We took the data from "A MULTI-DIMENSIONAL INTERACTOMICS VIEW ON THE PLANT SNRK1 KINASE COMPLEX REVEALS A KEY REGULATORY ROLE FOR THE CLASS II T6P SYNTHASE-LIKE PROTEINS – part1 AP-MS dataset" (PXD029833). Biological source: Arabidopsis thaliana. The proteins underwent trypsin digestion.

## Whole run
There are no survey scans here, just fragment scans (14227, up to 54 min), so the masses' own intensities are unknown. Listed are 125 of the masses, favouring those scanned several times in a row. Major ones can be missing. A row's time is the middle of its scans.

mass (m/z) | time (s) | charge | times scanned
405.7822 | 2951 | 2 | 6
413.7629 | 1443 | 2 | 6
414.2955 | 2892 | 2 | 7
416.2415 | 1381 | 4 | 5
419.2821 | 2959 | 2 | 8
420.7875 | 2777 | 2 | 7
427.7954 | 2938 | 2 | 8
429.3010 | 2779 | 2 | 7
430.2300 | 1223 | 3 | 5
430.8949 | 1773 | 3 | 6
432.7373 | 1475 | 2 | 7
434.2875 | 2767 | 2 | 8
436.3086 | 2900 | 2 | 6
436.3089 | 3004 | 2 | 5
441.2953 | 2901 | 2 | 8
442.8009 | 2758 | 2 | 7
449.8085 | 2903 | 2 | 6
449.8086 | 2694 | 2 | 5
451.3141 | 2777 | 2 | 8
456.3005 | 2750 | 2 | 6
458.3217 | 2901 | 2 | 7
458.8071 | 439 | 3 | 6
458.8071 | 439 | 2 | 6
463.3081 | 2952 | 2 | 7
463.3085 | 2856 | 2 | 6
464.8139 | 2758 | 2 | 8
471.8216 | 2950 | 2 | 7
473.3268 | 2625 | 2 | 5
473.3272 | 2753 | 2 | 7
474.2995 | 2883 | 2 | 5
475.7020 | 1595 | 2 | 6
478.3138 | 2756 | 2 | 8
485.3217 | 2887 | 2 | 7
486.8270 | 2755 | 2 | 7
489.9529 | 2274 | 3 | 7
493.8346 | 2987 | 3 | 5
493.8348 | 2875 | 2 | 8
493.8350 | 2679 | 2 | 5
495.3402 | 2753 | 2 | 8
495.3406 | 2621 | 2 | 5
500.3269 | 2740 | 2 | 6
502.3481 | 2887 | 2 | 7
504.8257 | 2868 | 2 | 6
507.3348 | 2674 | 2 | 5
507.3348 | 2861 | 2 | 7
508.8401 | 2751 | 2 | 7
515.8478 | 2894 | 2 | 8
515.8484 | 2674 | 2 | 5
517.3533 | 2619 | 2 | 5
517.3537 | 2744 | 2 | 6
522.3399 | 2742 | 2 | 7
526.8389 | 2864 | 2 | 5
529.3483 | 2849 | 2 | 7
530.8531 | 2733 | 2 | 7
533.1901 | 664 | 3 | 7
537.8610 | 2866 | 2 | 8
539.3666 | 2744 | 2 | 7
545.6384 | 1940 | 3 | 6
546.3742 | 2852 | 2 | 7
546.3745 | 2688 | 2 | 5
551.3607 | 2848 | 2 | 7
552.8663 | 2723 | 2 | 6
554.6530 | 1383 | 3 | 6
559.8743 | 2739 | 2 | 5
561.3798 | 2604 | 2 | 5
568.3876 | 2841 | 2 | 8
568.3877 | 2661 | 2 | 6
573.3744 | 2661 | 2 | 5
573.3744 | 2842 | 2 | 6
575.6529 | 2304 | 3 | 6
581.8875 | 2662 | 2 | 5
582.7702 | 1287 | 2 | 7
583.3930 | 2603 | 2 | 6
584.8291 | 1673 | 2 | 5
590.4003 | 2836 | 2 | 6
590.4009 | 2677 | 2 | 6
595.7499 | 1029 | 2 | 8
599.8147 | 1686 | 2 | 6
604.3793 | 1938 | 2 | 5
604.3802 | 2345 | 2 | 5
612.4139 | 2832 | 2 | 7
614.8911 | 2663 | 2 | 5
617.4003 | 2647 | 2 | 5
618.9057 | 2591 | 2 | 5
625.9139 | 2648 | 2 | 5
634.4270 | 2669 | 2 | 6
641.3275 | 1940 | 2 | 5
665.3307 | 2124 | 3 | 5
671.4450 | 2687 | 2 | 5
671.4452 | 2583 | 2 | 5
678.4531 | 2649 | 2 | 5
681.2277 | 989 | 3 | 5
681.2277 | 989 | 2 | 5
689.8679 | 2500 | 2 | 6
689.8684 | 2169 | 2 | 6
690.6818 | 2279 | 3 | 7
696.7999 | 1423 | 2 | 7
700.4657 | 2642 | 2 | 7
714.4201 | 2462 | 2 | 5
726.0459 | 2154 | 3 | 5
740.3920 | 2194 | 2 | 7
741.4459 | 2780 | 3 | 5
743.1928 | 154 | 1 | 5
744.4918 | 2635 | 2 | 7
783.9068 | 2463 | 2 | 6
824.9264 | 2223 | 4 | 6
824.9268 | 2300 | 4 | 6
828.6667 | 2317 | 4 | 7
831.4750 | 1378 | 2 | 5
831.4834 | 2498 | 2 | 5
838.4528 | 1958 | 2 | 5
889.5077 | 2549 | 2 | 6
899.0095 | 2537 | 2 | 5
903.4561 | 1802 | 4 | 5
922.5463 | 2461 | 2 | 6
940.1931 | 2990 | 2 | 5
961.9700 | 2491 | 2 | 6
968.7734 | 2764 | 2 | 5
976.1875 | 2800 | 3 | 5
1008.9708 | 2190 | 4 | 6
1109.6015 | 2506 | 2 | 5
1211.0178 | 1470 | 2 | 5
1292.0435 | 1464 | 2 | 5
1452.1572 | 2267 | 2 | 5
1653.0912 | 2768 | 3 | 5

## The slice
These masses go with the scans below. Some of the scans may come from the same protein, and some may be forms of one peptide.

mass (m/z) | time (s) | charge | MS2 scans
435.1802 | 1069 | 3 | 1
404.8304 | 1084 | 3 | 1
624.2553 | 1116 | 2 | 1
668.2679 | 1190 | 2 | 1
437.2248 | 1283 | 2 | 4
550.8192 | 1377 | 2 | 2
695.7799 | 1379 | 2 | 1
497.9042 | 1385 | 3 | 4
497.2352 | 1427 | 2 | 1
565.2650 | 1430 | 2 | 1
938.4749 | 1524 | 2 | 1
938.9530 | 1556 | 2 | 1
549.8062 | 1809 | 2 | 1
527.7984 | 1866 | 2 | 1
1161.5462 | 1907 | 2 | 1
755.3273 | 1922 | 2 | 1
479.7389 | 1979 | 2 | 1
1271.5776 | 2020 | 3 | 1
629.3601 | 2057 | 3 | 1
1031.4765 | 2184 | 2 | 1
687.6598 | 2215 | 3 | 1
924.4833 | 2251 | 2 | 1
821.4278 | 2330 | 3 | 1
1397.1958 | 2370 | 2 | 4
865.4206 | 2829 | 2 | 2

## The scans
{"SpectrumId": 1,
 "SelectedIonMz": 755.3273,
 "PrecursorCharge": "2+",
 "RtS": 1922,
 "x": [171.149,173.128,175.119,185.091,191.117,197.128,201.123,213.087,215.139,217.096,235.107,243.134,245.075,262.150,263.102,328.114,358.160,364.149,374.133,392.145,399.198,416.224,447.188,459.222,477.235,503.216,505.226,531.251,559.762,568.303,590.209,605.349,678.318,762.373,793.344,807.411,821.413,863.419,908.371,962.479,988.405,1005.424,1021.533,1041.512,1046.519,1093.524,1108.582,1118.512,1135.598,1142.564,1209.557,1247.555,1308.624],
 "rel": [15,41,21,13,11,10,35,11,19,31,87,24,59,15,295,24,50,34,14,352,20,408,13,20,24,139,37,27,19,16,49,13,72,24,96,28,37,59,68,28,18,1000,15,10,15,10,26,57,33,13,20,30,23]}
Labelled peaks:
175.119 y1
416.224 y4
531.251 y5
678.318 y6
793.344 y7
908.371 y8
1005.424 y9
503.216 y9++
1118.512 y10
559.762 y10++
1247.555 y11
263.102 b2
392.145 b3
505.226 b4
399.198 y4-NH3
988.405 y9-NH3
374.133 b3-H2O
235.107 a2
364.149 a3
477.235 a4
185.091 int PS
213.087 int PD
215.139 int EL-CO
243.134 int EL
245.075 int DE
328.114 int PDD
358.160 int DEL
447.188 int FDPS
590.209 int PDDFD
Top hit: FDELPDDFDPSGR
Match confidence: 99%
Source protein: Protein RRC1 (RRC1, Q9C5J3)

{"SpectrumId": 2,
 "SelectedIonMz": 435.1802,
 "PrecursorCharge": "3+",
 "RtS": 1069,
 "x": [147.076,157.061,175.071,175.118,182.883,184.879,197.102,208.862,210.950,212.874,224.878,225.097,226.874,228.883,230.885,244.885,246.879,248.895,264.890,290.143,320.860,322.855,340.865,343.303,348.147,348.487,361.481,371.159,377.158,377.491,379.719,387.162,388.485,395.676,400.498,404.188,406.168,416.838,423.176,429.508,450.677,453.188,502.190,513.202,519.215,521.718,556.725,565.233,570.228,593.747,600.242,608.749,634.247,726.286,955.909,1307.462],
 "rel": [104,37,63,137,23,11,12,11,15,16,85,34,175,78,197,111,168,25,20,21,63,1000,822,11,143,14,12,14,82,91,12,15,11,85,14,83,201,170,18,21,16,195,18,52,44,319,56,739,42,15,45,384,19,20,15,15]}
Labelled peaks:
175.118 y1
290.143 y2
404.188 y3
519.215 y4
634.247 y5
395.676 y6++
453.188 y7++
521.718 y8++
348.147 y8+++
565.233 y9++
377.158 y9+++
608.749 y10++
406.168 y10+++
175.071 b2
450.677 b8++
387.162 y3-NH3
502.190 y4-NH3
513.202 y8-NH3++
556.725 y9-NH3++
600.242 y10-NH3++
157.061 b2-H2O
147.076 a2
429.508 parent-NH3+++
377.491 y9+++ iso1
Top hit: SSSHDRDDNDR
Match confidence: 99%
Source protein: Protein RRC1 (RRC1, Q9C5J3)

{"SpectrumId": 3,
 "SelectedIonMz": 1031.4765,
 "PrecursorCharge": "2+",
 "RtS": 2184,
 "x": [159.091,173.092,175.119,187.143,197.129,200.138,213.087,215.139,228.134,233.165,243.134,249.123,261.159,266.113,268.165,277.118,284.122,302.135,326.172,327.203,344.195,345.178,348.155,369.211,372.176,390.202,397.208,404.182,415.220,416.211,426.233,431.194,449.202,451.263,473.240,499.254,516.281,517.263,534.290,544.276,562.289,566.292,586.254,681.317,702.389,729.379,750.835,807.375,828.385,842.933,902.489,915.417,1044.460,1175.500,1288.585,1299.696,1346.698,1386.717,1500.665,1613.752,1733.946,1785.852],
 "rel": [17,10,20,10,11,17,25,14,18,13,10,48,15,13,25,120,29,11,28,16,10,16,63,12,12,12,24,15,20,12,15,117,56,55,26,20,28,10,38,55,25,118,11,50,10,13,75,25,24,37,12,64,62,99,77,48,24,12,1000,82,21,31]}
Labelled peaks:
175.119 y1
451.263 y3
566.292 y4
681.317 y5
828.385 y6
915.417 y7
1044.460 y8
1175.500 y9
1288.585 y10
1500.665 y12
750.835 y12++
1613.752 y13
807.375 y13++
277.118 b2
348.155 b3
449.202 b4
562.289 b5
431.194 b4-H2O
544.276 b5-H2O
249.123 a2
534.290 a5
173.092 int AT
187.143 int TL-CO
197.129 int TL-H2O
213.087 int PD
215.139 int TL
284.122 int EAT-H2O
302.135 int EAT
326.172 int LPD
415.220 int EATL
586.254 int PDIME
Top hit: FEATLPDIMESFN(+0.98)DLYR
Match confidence: 99%
Source protein: Protein RRC1 (RRC1, Q9C5J3)

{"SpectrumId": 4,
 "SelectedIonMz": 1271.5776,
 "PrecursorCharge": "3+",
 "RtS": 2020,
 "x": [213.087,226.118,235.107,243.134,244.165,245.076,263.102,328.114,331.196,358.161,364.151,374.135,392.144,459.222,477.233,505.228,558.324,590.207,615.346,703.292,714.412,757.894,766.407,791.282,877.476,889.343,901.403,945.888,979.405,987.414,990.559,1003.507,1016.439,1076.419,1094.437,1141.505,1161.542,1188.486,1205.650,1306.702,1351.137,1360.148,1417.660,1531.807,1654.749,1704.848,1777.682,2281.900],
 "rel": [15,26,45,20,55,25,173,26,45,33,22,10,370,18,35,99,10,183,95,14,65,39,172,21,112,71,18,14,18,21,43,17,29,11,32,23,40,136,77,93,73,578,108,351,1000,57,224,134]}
Relative to scan 1, this peptide measures about 2303.07 Da heavier. The peaks in common include that scan's b2, b3 and b4. Shifted by that mass, divided by the ion's charge: that scan's y9++ to 1654.749 (y31++ here).
Labelled peaks:
244.165 y2
331.196 y3
558.324 y5
615.346 y6
714.412 y7
877.476 y8
990.559 y9
1205.650 y11
1306.702 y12
1531.807 y14
766.407 y14++
1161.542 y22++
1360.148 y26++
1417.660 y27++
1654.749 y31++
263.102 b2
392.144 b3
505.228 b4
979.405 b8
1094.437 b9
2281.900 b21
757.894 y14-NH3++
1351.137 y26-H2O++
374.135 b3-H2O
1076.419 b9-H2O
235.107 a2
364.151 a3
477.233 a4
213.087 int PD
226.118 int PQ
243.134 int EL
245.076 int DE
328.114 int PDD
358.161 int DEL
590.207 int PDDFD
Top hit: FDELPDDFDPSGRPGSFDDGDPQTTNLYVGNLSPK
Match confidence: 90%
Source protein: Protein RRC1 (RRC1, Q9C5J3)

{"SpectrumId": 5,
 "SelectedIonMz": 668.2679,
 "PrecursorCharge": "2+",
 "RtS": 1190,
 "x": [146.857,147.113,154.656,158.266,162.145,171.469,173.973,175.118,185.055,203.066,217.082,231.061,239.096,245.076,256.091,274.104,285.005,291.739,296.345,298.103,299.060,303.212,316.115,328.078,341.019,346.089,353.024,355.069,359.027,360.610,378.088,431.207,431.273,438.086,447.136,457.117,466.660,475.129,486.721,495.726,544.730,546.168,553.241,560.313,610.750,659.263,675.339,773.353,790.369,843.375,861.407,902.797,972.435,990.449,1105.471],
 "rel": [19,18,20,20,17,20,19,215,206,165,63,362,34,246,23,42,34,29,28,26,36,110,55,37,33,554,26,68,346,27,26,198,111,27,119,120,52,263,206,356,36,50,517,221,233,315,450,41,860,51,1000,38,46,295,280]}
Labelled peaks:
175.118 y1
303.212 y2
431.273 y3
560.313 y4
675.339 y5
790.369 y6
861.407 y7
431.207 y7++
990.449 y8
495.726 y8++
1105.471 y9
553.241 y9++
610.750 y10++
231.061 b2
346.089 b3
475.129 b4
546.168 b5
773.353 y6-NH3
972.435 y8-H2O
486.721 y8-H2O++
544.730 y9-NH3++
328.078 b3-H2O
457.117 b4-H2O
203.066 a2
447.136 a4
659.263 parent-H2O++
217.082 int DE-CO
245.076 int DE
298.103 int DEA-H2O
316.115 int DEA
Top hit: DDDEADDEQKR
Match confidence: 99%
Source protein: Protein RRC1 (RRC1, Q9C5J3)

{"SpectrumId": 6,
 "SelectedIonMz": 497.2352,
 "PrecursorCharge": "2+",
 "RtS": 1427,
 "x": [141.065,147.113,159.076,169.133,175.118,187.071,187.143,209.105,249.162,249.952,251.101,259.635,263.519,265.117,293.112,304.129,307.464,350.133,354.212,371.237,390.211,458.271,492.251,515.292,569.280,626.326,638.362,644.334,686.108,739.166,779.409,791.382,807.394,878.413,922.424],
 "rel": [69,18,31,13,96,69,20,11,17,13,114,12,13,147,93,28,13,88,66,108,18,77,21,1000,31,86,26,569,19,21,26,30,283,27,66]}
Labelled peaks:
175.118 y1
371.237 y3
458.271 y4
515.292 y5
644.334 y6
807.394 y7
922.424 y8
187.071 b2
350.133 b3
354.212 y3-NH3
626.326 y6-H2O
159.076 a2
265.117 int YE-CO
293.112 int YE
Top hit: ADYEGSPVR
Match confidence: 99%
Source protein: SART-1 family protein DOT2 (DOT2, Q9LFE0)

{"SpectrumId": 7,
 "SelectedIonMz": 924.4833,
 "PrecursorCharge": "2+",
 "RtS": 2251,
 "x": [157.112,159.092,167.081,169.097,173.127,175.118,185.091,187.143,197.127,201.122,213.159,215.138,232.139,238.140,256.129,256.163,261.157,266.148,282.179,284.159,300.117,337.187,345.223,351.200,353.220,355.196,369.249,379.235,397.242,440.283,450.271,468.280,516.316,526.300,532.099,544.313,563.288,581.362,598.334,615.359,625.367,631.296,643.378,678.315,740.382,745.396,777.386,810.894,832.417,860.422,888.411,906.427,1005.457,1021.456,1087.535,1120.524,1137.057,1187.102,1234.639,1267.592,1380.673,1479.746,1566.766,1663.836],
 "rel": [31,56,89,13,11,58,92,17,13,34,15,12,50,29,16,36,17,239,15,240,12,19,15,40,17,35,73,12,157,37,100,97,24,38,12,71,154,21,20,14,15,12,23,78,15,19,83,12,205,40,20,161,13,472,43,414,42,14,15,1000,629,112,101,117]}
Labelled peaks:
175.118 y1
232.139 y2
345.223 y3
563.288 y5
678.315 y6
777.386 y7
906.427 y8
1021.456 y9
1120.524 y10
1267.592 y11
1380.673 y12
1479.746 y13
740.382 y13++
1566.766 y14
1663.836 y15
832.417 y15++
282.179 b3
468.280 b5
581.362 b6
888.411 y8-H2O
351.200 b4-H2O
450.271 b5-H2O
440.283 a5
167.081 int PS-H2O
169.097 int AP
185.091 int PS
213.159 int VI
256.129 int APS
261.157 int IF
266.148 int PSV-H2O
284.159 int PSV
355.196 int APSV
397.242 int PSVI
544.313 int PSVIF
643.378 int PSVIFV
Top hit: IAPSVIFVDEVDSMLGR
Match confidence: 99%
Source protein: hypothetical protein (AT9943_LOCUS170, A0A7G2DS10)

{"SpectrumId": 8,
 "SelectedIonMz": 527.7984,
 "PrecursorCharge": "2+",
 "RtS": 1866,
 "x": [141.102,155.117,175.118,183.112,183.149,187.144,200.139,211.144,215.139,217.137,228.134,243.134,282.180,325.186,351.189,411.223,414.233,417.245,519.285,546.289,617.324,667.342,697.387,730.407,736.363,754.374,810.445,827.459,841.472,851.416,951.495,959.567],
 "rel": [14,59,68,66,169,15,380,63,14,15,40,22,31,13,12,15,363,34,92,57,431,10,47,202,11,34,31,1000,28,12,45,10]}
Labelled peaks:
175.118 y1
417.245 y3
546.289 y4
617.324 y5
730.407 y6
827.459 y7
414.233 y7++
228.134 b2
325.186 b3
200.139 a2
519.285 parent-NH3++
183.149 int LP-CO
211.144 int LP
215.139 int EL-CO
243.134 int EL
282.180 int PIA
411.223 int PIAE
Top hit: NLPIAELER
Match confidence: 99%
Source protein: Protein RRC1 (RRC1, Q9C5J3)

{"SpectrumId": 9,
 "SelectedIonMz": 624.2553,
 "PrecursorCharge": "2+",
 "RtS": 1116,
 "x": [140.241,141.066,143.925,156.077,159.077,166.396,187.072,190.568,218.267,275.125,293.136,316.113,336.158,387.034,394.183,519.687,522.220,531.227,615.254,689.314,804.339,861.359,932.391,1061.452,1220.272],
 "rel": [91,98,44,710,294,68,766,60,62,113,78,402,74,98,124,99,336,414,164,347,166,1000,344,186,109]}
Labelled peaks:
156.077 y1
293.136 y2
394.183 y3
689.314 y6
804.339 y7
861.359 y8
932.391 y9
1061.452 y10
531.227 y10++
187.072 b2
316.113 b3
275.125 y2-H2O
336.158 y6-H2O++
522.220 y10-H2O++
159.077 a2
615.254 parent-H2O++
Top hit: GEEAGDGTHTHH
Match confidence: 99%
Source protein: hypothetical protein (AXX17_At2g45470, A0A178VQ28)

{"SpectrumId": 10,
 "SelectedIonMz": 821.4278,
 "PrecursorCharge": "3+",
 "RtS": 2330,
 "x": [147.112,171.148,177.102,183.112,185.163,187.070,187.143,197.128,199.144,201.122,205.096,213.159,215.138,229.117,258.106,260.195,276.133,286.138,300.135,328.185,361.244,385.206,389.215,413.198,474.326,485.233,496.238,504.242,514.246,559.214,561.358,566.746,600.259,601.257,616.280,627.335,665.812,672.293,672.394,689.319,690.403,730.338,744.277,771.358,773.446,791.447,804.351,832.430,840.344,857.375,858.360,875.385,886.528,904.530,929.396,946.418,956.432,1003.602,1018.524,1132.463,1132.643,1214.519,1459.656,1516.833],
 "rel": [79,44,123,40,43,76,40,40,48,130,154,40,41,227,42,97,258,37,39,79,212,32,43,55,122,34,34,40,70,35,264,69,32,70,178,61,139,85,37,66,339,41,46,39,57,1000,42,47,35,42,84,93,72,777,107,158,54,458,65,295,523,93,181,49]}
Labelled peaks:
147.112 y1
260.195 y2
361.244 y3
474.326 y4
561.358 y5
690.403 y6
791.447 y7
904.530 y8
1003.602 y9
1132.643 y10
1516.833 y14
205.096 b2
276.133 b3
389.215 b4
504.242 b5
689.319 b7
804.351 b8
875.385 b9
946.418 b10
1459.656 b15
672.394 y6-H2O
773.446 y7-H2O
886.528 y8-H2O
601.257 b6-NH3
672.293 b7-NH3
857.375 b9-H2O
858.360 b9-NH3
929.396 b10-NH3
1214.519 b13-NH3
177.102 a2
171.148 int VV-CO
183.112 int SL-H2O
185.163 int VL-CO
187.070 int AD
187.143 int LT-CO
197.128 int LT-H2O
199.144 int VV
201.122 int SL
213.159 int VL
215.138 int LT
229.117 int LD
258.106 int ADA
286.138 int GEV
328.185 int EVV
385.206 int GEVV
Top hit: GFALDNADAAGEVVEVLTESLTLK
Match confidence: 99%
Source protein: Protein RRC1 (RRC1, Q9C5J3)

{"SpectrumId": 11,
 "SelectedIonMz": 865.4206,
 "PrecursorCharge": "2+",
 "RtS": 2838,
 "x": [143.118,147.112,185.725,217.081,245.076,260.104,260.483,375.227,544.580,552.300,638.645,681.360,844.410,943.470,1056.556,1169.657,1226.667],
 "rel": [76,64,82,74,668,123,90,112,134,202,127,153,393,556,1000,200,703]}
Labelled peaks:
147.112 y1
552.300 y4
844.410 y6
943.470 y7
1056.556 y8
1169.657 y9
1226.667 y10
245.076 b2
217.081 a2
260.104 int MQ
Top hit: DEMQGIIVYEYELK
Match confidence: 99%
Source protein: Protein RRC1 (RRC1, Q9C5J3)

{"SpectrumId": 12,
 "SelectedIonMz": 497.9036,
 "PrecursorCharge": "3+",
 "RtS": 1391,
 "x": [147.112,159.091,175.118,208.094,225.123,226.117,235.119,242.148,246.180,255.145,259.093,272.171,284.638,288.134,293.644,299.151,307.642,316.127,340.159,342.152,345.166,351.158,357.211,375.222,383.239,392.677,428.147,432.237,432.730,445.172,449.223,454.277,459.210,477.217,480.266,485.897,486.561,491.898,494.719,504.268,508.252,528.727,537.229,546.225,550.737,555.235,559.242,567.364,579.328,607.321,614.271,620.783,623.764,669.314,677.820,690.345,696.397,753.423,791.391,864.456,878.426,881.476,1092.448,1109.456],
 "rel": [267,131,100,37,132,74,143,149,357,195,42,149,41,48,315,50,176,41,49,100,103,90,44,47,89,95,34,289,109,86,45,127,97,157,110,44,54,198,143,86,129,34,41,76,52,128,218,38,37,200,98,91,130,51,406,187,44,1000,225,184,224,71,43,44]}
Labelled peaks:
147.112 y1
246.180 y2
375.222 y3
504.268 y4
690.345 y5
791.391 y6
878.426 y7
677.820 y11++
235.119 b2
477.217 b4
614.271 b5
307.642 b5++
351.158 b6++
494.719 b8++
559.242 b9++
623.764 b10++
357.211 y3-H2O
620.783 y10-NH3++
669.314 y11-NH3++
345.166 b3-H2O
459.210 b4-H2O
342.152 b6-H2O++
392.677 b7-H2O++
449.223 a4
491.898 parent-H2O+++
226.117 int PQ
259.093 int EE
288.134 int TW
316.127 int WE
340.159 int PQN
445.172 int WEE
159.091 imm. W
Top hit: HPQNHSTWEEVK
Match confidence: 99%
Source protein: Protein RRC1 (RRC1, Q9C5J3)
Probably co-isolated: LQGEIAHVK, charge 2, m/z 497.79; its peaks: b2 242.148, y3 383.239, y4 454.277, y6 696.397, y7 753.423, y8 881.476

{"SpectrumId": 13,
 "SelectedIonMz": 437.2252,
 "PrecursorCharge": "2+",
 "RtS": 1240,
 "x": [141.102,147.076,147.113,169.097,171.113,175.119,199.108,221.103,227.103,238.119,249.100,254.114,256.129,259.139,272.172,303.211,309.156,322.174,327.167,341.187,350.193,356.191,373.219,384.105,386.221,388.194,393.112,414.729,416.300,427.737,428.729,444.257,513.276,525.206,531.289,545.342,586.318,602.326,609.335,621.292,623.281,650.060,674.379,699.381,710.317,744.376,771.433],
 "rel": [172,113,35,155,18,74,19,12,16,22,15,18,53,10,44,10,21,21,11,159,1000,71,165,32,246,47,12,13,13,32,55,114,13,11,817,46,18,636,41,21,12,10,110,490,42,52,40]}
Labelled peaks:
175.119 y1
373.219 y3
444.257 y4
531.289 y5
602.326 y6
699.381 y7
350.193 y7++
259.139 y2-NH3
356.191 y3-NH3
513.276 y5-H2O
341.187 y7-H2O++
254.114 b3-H2O
147.076 a2
141.102 int PA-CO
169.097 int PA
171.113 int PT-CO
199.108 int PT
238.119 int SPA-H2O
256.129 int SPA
327.167 int PASA
Top hit: SSPASAPTR
Match confidence: 99%
Source protein: NADH dehydrogenase [ubiquinone] 1 alpha subcomplex subunit 2 (At5g47890, Q9FIJ2)

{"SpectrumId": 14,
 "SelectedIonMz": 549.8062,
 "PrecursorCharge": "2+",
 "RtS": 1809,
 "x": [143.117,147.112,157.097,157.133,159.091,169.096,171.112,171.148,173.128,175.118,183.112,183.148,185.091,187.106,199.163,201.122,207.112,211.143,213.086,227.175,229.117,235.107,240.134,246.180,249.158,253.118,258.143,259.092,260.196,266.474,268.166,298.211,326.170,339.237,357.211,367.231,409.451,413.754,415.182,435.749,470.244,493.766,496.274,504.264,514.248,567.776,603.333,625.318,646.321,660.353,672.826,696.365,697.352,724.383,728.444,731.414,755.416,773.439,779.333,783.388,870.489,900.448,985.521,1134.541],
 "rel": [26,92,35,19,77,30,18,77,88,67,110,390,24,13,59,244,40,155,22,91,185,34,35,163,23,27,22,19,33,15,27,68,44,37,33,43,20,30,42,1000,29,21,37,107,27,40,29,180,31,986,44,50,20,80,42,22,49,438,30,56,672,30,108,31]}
Labelled peaks:
147.112 y1
246.180 y2
504.264 y4
603.333 y5
660.353 y6
773.439 y7
870.489 y8
435.749 y8++
985.521 y9
229.117 b2
326.170 b3
496.274 b5
724.383 b7
357.211 y3-H2O
201.122 a2
143.117 int LG-CO
157.097 int GV
171.112 int LG
183.148 int PL-CO
185.091 int DP-CO
211.143 int PL
213.086 int DP
259.092 int EE
268.166 int PLG
367.231 int PLGV
415.182 int GVEE
625.318 int PLGVEE
Top hit: IDPLGVEEVK
Match confidence: 99%
Source protein: Ribosomal protein L1p/L10e family (C24_LOCUS10609, A0A5S9X6F2)

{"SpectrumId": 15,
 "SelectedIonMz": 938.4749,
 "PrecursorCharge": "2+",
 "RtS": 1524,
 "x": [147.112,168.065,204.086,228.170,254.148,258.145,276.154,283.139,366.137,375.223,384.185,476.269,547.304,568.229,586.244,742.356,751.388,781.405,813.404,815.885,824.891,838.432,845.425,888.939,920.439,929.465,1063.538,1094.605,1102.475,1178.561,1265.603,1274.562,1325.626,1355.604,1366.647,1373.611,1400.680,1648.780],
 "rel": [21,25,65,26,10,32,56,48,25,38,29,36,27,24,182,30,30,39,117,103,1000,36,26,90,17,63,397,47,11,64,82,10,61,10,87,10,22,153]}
Labelled peaks:
147.112 y1
276.154 y2
375.223 y3
476.269 y4
547.304 y5
751.388 y7
838.432 y8
1063.538 y10
1178.561 y11
1265.603 y12
1366.647 y13
1648.780 y16
824.891 y16++
888.939 y17++
228.170 b2
813.404 b8
1400.680 b14
258.145 y2-H2O
815.885 y16-H2O++
742.356 b15-H2O++
929.465 parent-H2O++
283.139 int PGQ
384.185 int PGQT
586.244 int PGQTSD
Top hit: VKPGQTSDPQSGFATVEK
Match confidence: 99%
Source protein: SART-1 family protein DOT2 (DOT2, Q9LFE0)

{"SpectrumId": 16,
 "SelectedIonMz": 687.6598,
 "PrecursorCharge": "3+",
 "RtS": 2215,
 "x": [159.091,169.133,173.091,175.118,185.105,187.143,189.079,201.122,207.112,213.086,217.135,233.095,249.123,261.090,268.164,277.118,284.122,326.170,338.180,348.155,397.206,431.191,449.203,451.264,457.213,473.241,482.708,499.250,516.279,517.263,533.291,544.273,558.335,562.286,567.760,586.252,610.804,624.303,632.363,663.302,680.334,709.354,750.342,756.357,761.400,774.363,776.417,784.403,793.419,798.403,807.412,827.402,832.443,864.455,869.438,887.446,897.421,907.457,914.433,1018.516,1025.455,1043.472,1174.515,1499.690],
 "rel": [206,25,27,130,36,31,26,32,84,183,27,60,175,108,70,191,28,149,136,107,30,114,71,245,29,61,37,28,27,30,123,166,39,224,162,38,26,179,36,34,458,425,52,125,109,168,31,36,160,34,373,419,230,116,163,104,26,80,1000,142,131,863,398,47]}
Against scan 3, the neutral mass is about 0.98 Da lighter. The peaks in common include that scan's b2, b3, b4, b5, y1 and y3. Moved by the same mass: scan 3's y5 to 680.334, y6 to 827.402, y7 to 914.433, y8 to 1043.472, y9 to 1174.515.
Labelled peaks:
175.118 y1
338.180 y2
451.264 y3
680.334 y5
827.402 y6
914.433 y7
1043.472 y8
1174.515 y9
1499.690 y12
750.342 y12++
277.118 b2
348.155 b3
449.203 b4
562.286 b5
774.363 b7
887.446 b8
663.302 y5-NH3
1025.455 y8-H2O
431.191 b4-H2O
544.273 b5-H2O
756.357 b7-H2O
869.438 b8-H2O
249.123 a2
173.091 int AT
213.086 int PD
233.095 int ME-CO
261.090 int ME
326.170 int LPD
457.213 int PDIM
586.252 int PDIME
Top hit: FEATLPDIMESFNDLYR
Match confidence: 99%
Source protein: Protein RRC1 (RRC1, Q9C5J3)

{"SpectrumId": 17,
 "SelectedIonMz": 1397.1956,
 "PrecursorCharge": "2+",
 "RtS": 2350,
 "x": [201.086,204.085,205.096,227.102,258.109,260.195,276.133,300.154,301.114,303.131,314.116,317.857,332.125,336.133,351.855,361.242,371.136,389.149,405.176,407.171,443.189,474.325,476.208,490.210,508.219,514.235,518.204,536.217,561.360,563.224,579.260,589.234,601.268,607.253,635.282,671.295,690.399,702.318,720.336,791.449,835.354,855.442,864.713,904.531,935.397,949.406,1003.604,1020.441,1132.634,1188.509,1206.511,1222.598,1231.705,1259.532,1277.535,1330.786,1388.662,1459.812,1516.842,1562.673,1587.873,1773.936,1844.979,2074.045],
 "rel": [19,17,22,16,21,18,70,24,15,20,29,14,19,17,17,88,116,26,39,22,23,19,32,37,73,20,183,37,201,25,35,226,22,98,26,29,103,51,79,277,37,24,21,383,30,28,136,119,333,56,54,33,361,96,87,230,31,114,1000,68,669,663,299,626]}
Against scan 10, the neutral mass is about 331.12 Da heavier. Recurring here: scan 10's y4, y5, y6, y7, y8, y9, y10 and y14. Shifted by that mass: that scan's b2 to 536.217 (b5 here), b3 to 607.253 (b6 here), b4 to 720.336 (b7 here), b5 to 835.354 (b8 here), b7 to 1020.441 (b10 here).
Labelled peaks:
260.195 y2
361.242 y3
474.325 y4
561.360 y5
690.399 y6
791.449 y7
904.531 y8
1003.604 y9
1132.634 y10
1231.705 y11
1330.786 y12
1459.812 y13
1516.842 y14
1587.873 y15
1773.936 y17
1844.979 y18
2074.045 y20
201.086 b2
332.125 b3
389.149 b4
536.217 b5
607.253 b6
720.336 b7
835.354 b8
949.406 b9
1020.441 b10
1206.511 b12
1277.535 b13
1562.673 b16
314.116 b3-H2O
371.136 b4-H2O
518.204 b5-H2O
589.234 b6-H2O
702.318 b7-H2O
1188.509 b12-H2O
1259.532 b13-H2O
508.219 a5
579.260 a6
1388.662 parent-NH3++
205.096 int GF
258.109 int ADA
276.133 int GFA
300.154 int ALD
301.114 int DNA
407.171 int AMGF
Top hit: EAMGFALDNADAAGEVVEVLTESLTLK
Match confidence: 99%
Source protein: Protein RRC1 (RRC1, Q9C5J3)

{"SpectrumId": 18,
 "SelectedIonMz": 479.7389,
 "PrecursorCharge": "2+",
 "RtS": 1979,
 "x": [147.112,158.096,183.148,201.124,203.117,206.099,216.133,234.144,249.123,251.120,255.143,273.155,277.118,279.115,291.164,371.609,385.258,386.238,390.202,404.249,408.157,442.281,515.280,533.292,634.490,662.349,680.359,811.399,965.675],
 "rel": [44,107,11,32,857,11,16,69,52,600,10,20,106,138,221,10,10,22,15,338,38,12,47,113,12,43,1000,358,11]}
Labelled peaks:
147.112 y1
234.144 y2
291.164 y3
404.249 y4
533.292 y5
680.359 y6
811.399 y7
279.115 b2
216.133 y2-H2O
273.155 y3-H2O
386.238 y4-H2O
515.280 y5-H2O
662.349 y6-H2O
251.120 a2
249.123 int FE-CO
277.118 int FE
390.202 int FEL
408.157 int MFE
Top hit: FMFELGSK
Match confidence: 99%
Source protein: Protein RRC1 (RRC1, Q9C5J3)

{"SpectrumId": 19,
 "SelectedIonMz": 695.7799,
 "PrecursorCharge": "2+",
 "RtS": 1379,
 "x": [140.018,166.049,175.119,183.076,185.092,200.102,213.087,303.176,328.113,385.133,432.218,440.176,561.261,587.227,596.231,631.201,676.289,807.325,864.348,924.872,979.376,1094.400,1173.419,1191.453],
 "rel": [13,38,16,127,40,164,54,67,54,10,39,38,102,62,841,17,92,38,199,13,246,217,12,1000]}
Labelled peaks:
175.119 y1
303.176 y2
432.218 y3
561.261 y4
676.289 y5
807.325 y6
864.348 y7
979.376 y8
1094.400 y9
1191.453 y10
596.231 y10++
200.102 b2
587.227 y10-H2O++
183.076 b2-NH3
185.092 int PD-CO
213.087 int PD
328.113 int PDN(+0.98)
385.133 int PDN(+0.98)G
631.201 int PDN(+0.98)GMD
Top hit: AQPDN(+0.98)GMDEEQR
Match confidence: 99%
Source protein: Protein RRC1 (RRC1, Q9C5J3)

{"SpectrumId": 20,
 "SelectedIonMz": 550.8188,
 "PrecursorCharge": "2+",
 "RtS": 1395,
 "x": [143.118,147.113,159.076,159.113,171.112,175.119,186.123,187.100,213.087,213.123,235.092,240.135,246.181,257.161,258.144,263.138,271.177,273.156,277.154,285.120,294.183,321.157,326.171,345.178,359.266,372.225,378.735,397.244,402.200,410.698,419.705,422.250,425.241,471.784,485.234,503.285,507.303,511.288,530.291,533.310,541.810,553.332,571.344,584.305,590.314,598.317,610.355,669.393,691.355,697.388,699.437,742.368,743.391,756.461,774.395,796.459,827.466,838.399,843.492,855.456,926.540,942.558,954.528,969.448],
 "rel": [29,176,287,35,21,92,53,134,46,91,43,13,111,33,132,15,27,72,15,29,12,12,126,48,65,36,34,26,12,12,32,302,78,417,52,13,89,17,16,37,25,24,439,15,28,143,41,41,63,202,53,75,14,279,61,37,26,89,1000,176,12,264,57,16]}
Labelled peaks:
147.113 y1
246.181 y2
359.266 y3
571.344 y5
699.437 y6
756.461 y7
378.735 y7++
843.492 y8
422.250 y8++
942.558 y9
471.784 y9++
507.303 y10++
159.076 b2
258.144 b3
345.178 b4
402.200 b5
530.291 b6
742.368 b8
855.456 b9
954.528 b10
553.332 y5-H2O
240.135 b3-H2O
827.466 a9
541.810 parent-H2O++
143.118 int AV-CO
171.112 int AV
186.123 int GK
213.087 int PD
273.156 int SGK
326.171 int PDI
372.225 int VSGK
425.241 int PDIV
Top hit: SAVSGKPDIVK
Match confidence: 99%
Source protein: Ribosomal protein L1p/L10e family (C24_LOCUS10609, A0A5S9X6F2)

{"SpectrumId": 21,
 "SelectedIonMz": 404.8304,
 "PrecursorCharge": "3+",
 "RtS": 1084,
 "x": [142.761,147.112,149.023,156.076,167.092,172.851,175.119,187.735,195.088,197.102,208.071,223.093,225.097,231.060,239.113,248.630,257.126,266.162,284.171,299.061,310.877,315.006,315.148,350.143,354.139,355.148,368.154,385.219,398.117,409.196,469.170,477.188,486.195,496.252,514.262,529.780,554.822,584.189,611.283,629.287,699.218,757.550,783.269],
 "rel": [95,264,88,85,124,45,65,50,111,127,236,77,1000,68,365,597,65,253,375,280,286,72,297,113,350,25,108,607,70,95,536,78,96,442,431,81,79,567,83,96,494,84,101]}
Labelled peaks:
147.112 y1
284.171 y2
385.219 y3
514.262 y4
629.287 y5
315.148 y5++
225.097 b2
354.139 b3
469.170 b4
584.189 b5
699.218 b6
266.162 y2-H2O
496.252 y4-H2O
248.630 y4-H2O++
611.283 y5-H2O
197.102 a2
231.060 int DD
239.113 int TH
350.143 int ETH-H2O
368.154 int ETH
Top hit: SHEDDDETHK
Match confidence: 99%
Source protein: SART-1 family protein DOT2 (DOT2, Q9LFE0)

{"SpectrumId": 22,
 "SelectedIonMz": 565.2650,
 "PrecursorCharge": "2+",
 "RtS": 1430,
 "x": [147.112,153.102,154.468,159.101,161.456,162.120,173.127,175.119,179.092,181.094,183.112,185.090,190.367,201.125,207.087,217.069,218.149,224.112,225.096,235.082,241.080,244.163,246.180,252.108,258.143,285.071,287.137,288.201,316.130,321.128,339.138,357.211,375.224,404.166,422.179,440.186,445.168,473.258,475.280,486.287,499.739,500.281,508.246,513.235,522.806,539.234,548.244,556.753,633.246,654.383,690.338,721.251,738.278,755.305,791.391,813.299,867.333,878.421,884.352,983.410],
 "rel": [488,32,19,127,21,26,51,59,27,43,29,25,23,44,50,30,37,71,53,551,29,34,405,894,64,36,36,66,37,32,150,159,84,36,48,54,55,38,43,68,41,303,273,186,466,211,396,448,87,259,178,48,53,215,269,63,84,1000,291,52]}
Relative to scan 12, the neutral mass is about 362.17 Da lighter. The peaks in common include that scan's y1, y2, y3, y5, y6 and y7.
Labelled peaks:
147.112 y1
246.180 y2
375.224 y3
690.338 y5
791.391 y6
878.421 y7
508.246 y8++
252.108 b2
339.138 b3
440.186 b4
755.305 b6
884.352 b7
983.410 b8
357.211 y3-H2O
499.739 y8-NH3++
235.082 b2-NH3
321.128 b3-H2O
422.179 b4-H2O
738.278 b6-NH3
867.333 b7-NH3
224.112 a2
556.753 parent-NH3++
207.087 int HS-H2O
225.096 int HS
316.130 int WE
445.168 int WEE
Top hit: NHSTWEEVK
Match confidence: 99%
Source protein: Protein RRC1 (RRC1, Q9C5J3)

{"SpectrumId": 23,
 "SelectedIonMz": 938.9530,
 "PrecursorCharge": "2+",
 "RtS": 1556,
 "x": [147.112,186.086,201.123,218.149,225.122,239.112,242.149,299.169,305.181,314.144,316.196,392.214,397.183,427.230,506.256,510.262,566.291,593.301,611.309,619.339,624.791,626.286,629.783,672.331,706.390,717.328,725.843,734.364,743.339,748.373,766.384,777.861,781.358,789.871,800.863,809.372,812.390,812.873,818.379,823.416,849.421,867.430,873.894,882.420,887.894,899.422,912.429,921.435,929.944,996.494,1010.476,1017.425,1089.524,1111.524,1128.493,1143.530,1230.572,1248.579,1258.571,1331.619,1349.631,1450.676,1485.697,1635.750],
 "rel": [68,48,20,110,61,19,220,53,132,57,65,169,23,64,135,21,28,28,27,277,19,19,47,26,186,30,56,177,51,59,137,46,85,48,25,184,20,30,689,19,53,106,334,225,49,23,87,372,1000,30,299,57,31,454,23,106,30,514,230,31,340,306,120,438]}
Labelled peaks:
147.112 y1
218.149 y2
305.181 y3
392.214 y4
506.256 y5
619.339 y6
734.364 y7
1010.476 y9
1111.524 y10
1248.579 y11
624.791 y11++
1349.631 y12
1450.676 y13
725.843 y13++
789.871 y14++
1635.750 y15
818.379 y15++
882.420 y16++
242.149 b2
299.169 b3
427.230 b4
766.384 b7
867.430 b8
1143.530 b10
1258.571 b11
629.783 b11++
1485.697 b13
201.123 y2-NH3
1230.572 y11-H2O
1331.619 y12-H2O
781.358 y14-NH3++
809.372 y15-H2O++
873.894 y16-NH3++
225.122 b2-NH3
510.262 b5-H2O
611.309 b6-H2O
748.373 b7-H2O
849.421 b8-H2O
996.494 b9-H2O
777.861 b14-H2O++
929.944 parent-H2O++
186.086 int QG
239.112 int TH
314.144 int QGQ
Top hit: IQGQTTHTFEDLNSSAK
Match confidence: 99%
Source protein: SART-1 family protein DOT2 (DOT2, Q9LFE0)

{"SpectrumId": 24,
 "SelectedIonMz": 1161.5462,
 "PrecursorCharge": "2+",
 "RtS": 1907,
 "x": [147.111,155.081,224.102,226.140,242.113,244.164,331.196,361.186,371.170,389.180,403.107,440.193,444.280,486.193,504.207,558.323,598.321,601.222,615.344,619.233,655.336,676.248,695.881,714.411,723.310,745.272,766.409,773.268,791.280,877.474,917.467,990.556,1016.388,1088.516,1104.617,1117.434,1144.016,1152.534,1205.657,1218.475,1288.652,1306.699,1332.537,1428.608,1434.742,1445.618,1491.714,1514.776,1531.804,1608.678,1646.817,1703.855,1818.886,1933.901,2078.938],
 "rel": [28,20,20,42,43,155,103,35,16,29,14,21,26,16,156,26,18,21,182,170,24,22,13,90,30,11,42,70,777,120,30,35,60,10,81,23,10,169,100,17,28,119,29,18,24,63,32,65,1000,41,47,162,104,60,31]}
Relative to scan 4, the neutral mass is about 1490.63 Da lighter. Recurring here: scan 4's y6, y7, y8, y9, y11, y12, y14 and y14++. Moved by the same mass: scan 4's b21 to 791.280 (b8 here).
Labelled peaks:
147.111 y1
244.164 y2
331.196 y3
444.280 y4
558.323 y5
615.344 y6
714.411 y7
877.474 y8
990.556 y9
1205.657 y11
1306.699 y12
1434.742 y13
1531.804 y14
766.409 y14++
1646.817 y15
1703.855 y16
1818.886 y17
1933.901 y18
155.081 b2
242.113 b3
389.180 b4
504.207 b5
619.233 b6
676.248 b7
791.280 b8
1016.388 b10
1117.434 b11
1218.475 b12
1332.537 b13
1445.618 b14
1608.678 b15
2078.938 b20
598.321 y6-NH3
1514.776 y14-NH3
224.102 b3-H2O
371.170 b4-H2O
486.193 b5-H2O
601.222 b6-H2O
773.268 b8-H2O
361.186 a4
1152.534 parent-H2O++
403.107 int DDGD
655.336 int PQTTNL
Top hit: PGSFDDGDPQTTNLYVGNLSPK
Match confidence: 99%
Source protein: Protein RRC1 (RRC1, Q9C5J3)

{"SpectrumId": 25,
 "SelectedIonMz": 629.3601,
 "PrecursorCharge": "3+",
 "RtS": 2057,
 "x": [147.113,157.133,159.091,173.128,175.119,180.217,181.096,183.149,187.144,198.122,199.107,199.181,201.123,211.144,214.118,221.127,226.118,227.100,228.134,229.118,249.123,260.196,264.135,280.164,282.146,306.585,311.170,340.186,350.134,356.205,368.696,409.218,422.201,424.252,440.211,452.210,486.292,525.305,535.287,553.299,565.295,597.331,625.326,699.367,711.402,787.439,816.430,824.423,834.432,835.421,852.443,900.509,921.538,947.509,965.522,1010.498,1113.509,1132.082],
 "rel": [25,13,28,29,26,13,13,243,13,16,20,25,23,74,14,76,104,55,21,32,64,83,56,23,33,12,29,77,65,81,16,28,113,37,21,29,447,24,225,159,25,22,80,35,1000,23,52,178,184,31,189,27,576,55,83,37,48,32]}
Labelled peaks:
147.113 y1
260.196 y2
486.292 y4
711.402 y6
356.205 y6++
921.538 y8
227.100 b2
440.211 b4
553.299 b5
852.443 b8
965.522 b9
597.331 y5-NH3
422.201 b4-H2O
535.287 b5-H2O
834.432 b8-H2O
835.421 b8-NH3
947.509 b9-H2O
199.107 a2
525.305 a5
183.149 int LP-CO
198.122 int PQ-CO
211.144 int LP
214.118 int VN
226.118 int PQ
228.134 int NL
311.170 int PVN
340.186 int PEL
424.252 int PVNL
452.210 int PQPE
565.295 int PQPEL
Top hit: EPVNLPTTIPIPQPELK
Match confidence: 99%
Source protein: Protein RRC1 (RRC1, Q9C5J3)

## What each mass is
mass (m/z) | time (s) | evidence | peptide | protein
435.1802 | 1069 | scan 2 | SSSHDRDDNDR | RRC1
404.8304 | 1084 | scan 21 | SHEDDDETHK | DOT2
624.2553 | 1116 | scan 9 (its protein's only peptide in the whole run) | GEEAGDGTHTHH | hypothetical protein (A0A178VQ28) (rests on one peptide)
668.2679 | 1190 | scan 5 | DDDEADDEQKR | RRC1
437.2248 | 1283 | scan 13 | SSPASAPTR | At5g47890
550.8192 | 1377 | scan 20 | SAVSGKPDIVK | Ribosomal protein L1p/L10e family (A0A5S9X6F2)
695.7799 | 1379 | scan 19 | AQPDN(+0.98)GMDEEQR | RRC1
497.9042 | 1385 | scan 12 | HPQNHSTWEEVK | RRC1
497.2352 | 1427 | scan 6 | ADYEGSPVR | DOT2
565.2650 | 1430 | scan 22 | NHSTWEEVK | RRC1
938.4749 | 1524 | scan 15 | VKPGQTSDPQSGFATVEK | DOT2
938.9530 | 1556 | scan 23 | IQGQTTHTFEDLNSSAK | DOT2
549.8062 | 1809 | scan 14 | IDPLGVEEVK | Ribosomal protein L1p/L10e family (A0A5S9X6F2)
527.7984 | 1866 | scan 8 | NLPIAELER | RRC1
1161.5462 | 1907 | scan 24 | PGSFDDGDPQTTNLYVGNLSPK | RRC1
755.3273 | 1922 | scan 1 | FDELPDDFDPSGR | RRC1
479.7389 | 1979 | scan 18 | FMFELGSK | RRC1
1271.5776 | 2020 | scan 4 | FDELPDDFDPSGRPGSFDDGDPQTTNLYVGNLSPK | RRC1
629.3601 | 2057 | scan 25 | EPVNLPTTIPIPQPELK | RRC1
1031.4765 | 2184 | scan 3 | FEATLPDIMESFN(+0.98)DLYR | RRC1
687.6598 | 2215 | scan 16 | FEATLPDIMESFNDLYR | RRC1
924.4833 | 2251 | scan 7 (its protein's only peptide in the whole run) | IAPSVIFVDEVDSMLGR | hypothetical protein (A0A7G2DS10) (rests on one peptide)
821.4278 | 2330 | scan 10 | GFALDNADAAGEVVEVLTESLTLK | RRC1
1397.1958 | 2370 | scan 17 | EAMGFALDNADAAGEVVEVLTESLTLK | RRC1
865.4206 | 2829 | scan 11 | DEMQGIIVYEYELK | RRC1

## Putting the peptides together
- Scans 1, 2, 3, 4, 5, 8, 10, 11, 12, 16, 17, 18, 19, 22, 24 and 25: 15 peptides of Protein RRC1 (RRC1, Q9C5J3). These scans cover residues 155-189, 241-254, 360-367, 461-487, 522-538, 633-641, 682-693, 710-726, 746-756, 785-796 and 922-932 of its 946 residues.
- Scans 6, 15, 21 and 23: 4 peptides of SART-1 family protein DOT2 (DOT2, Q9LFE0). These scans cover residues 17-25, 135-144, 362-378 and 764-781 of its 820 residues.
- Scans 14 and 20: 2 peptides of Ribosomal protein L1p/L10e family (C24_LOCUS10609, A0A5S9X6F2). These scans cover residues 249-258 and 334-344 of its 372 residues.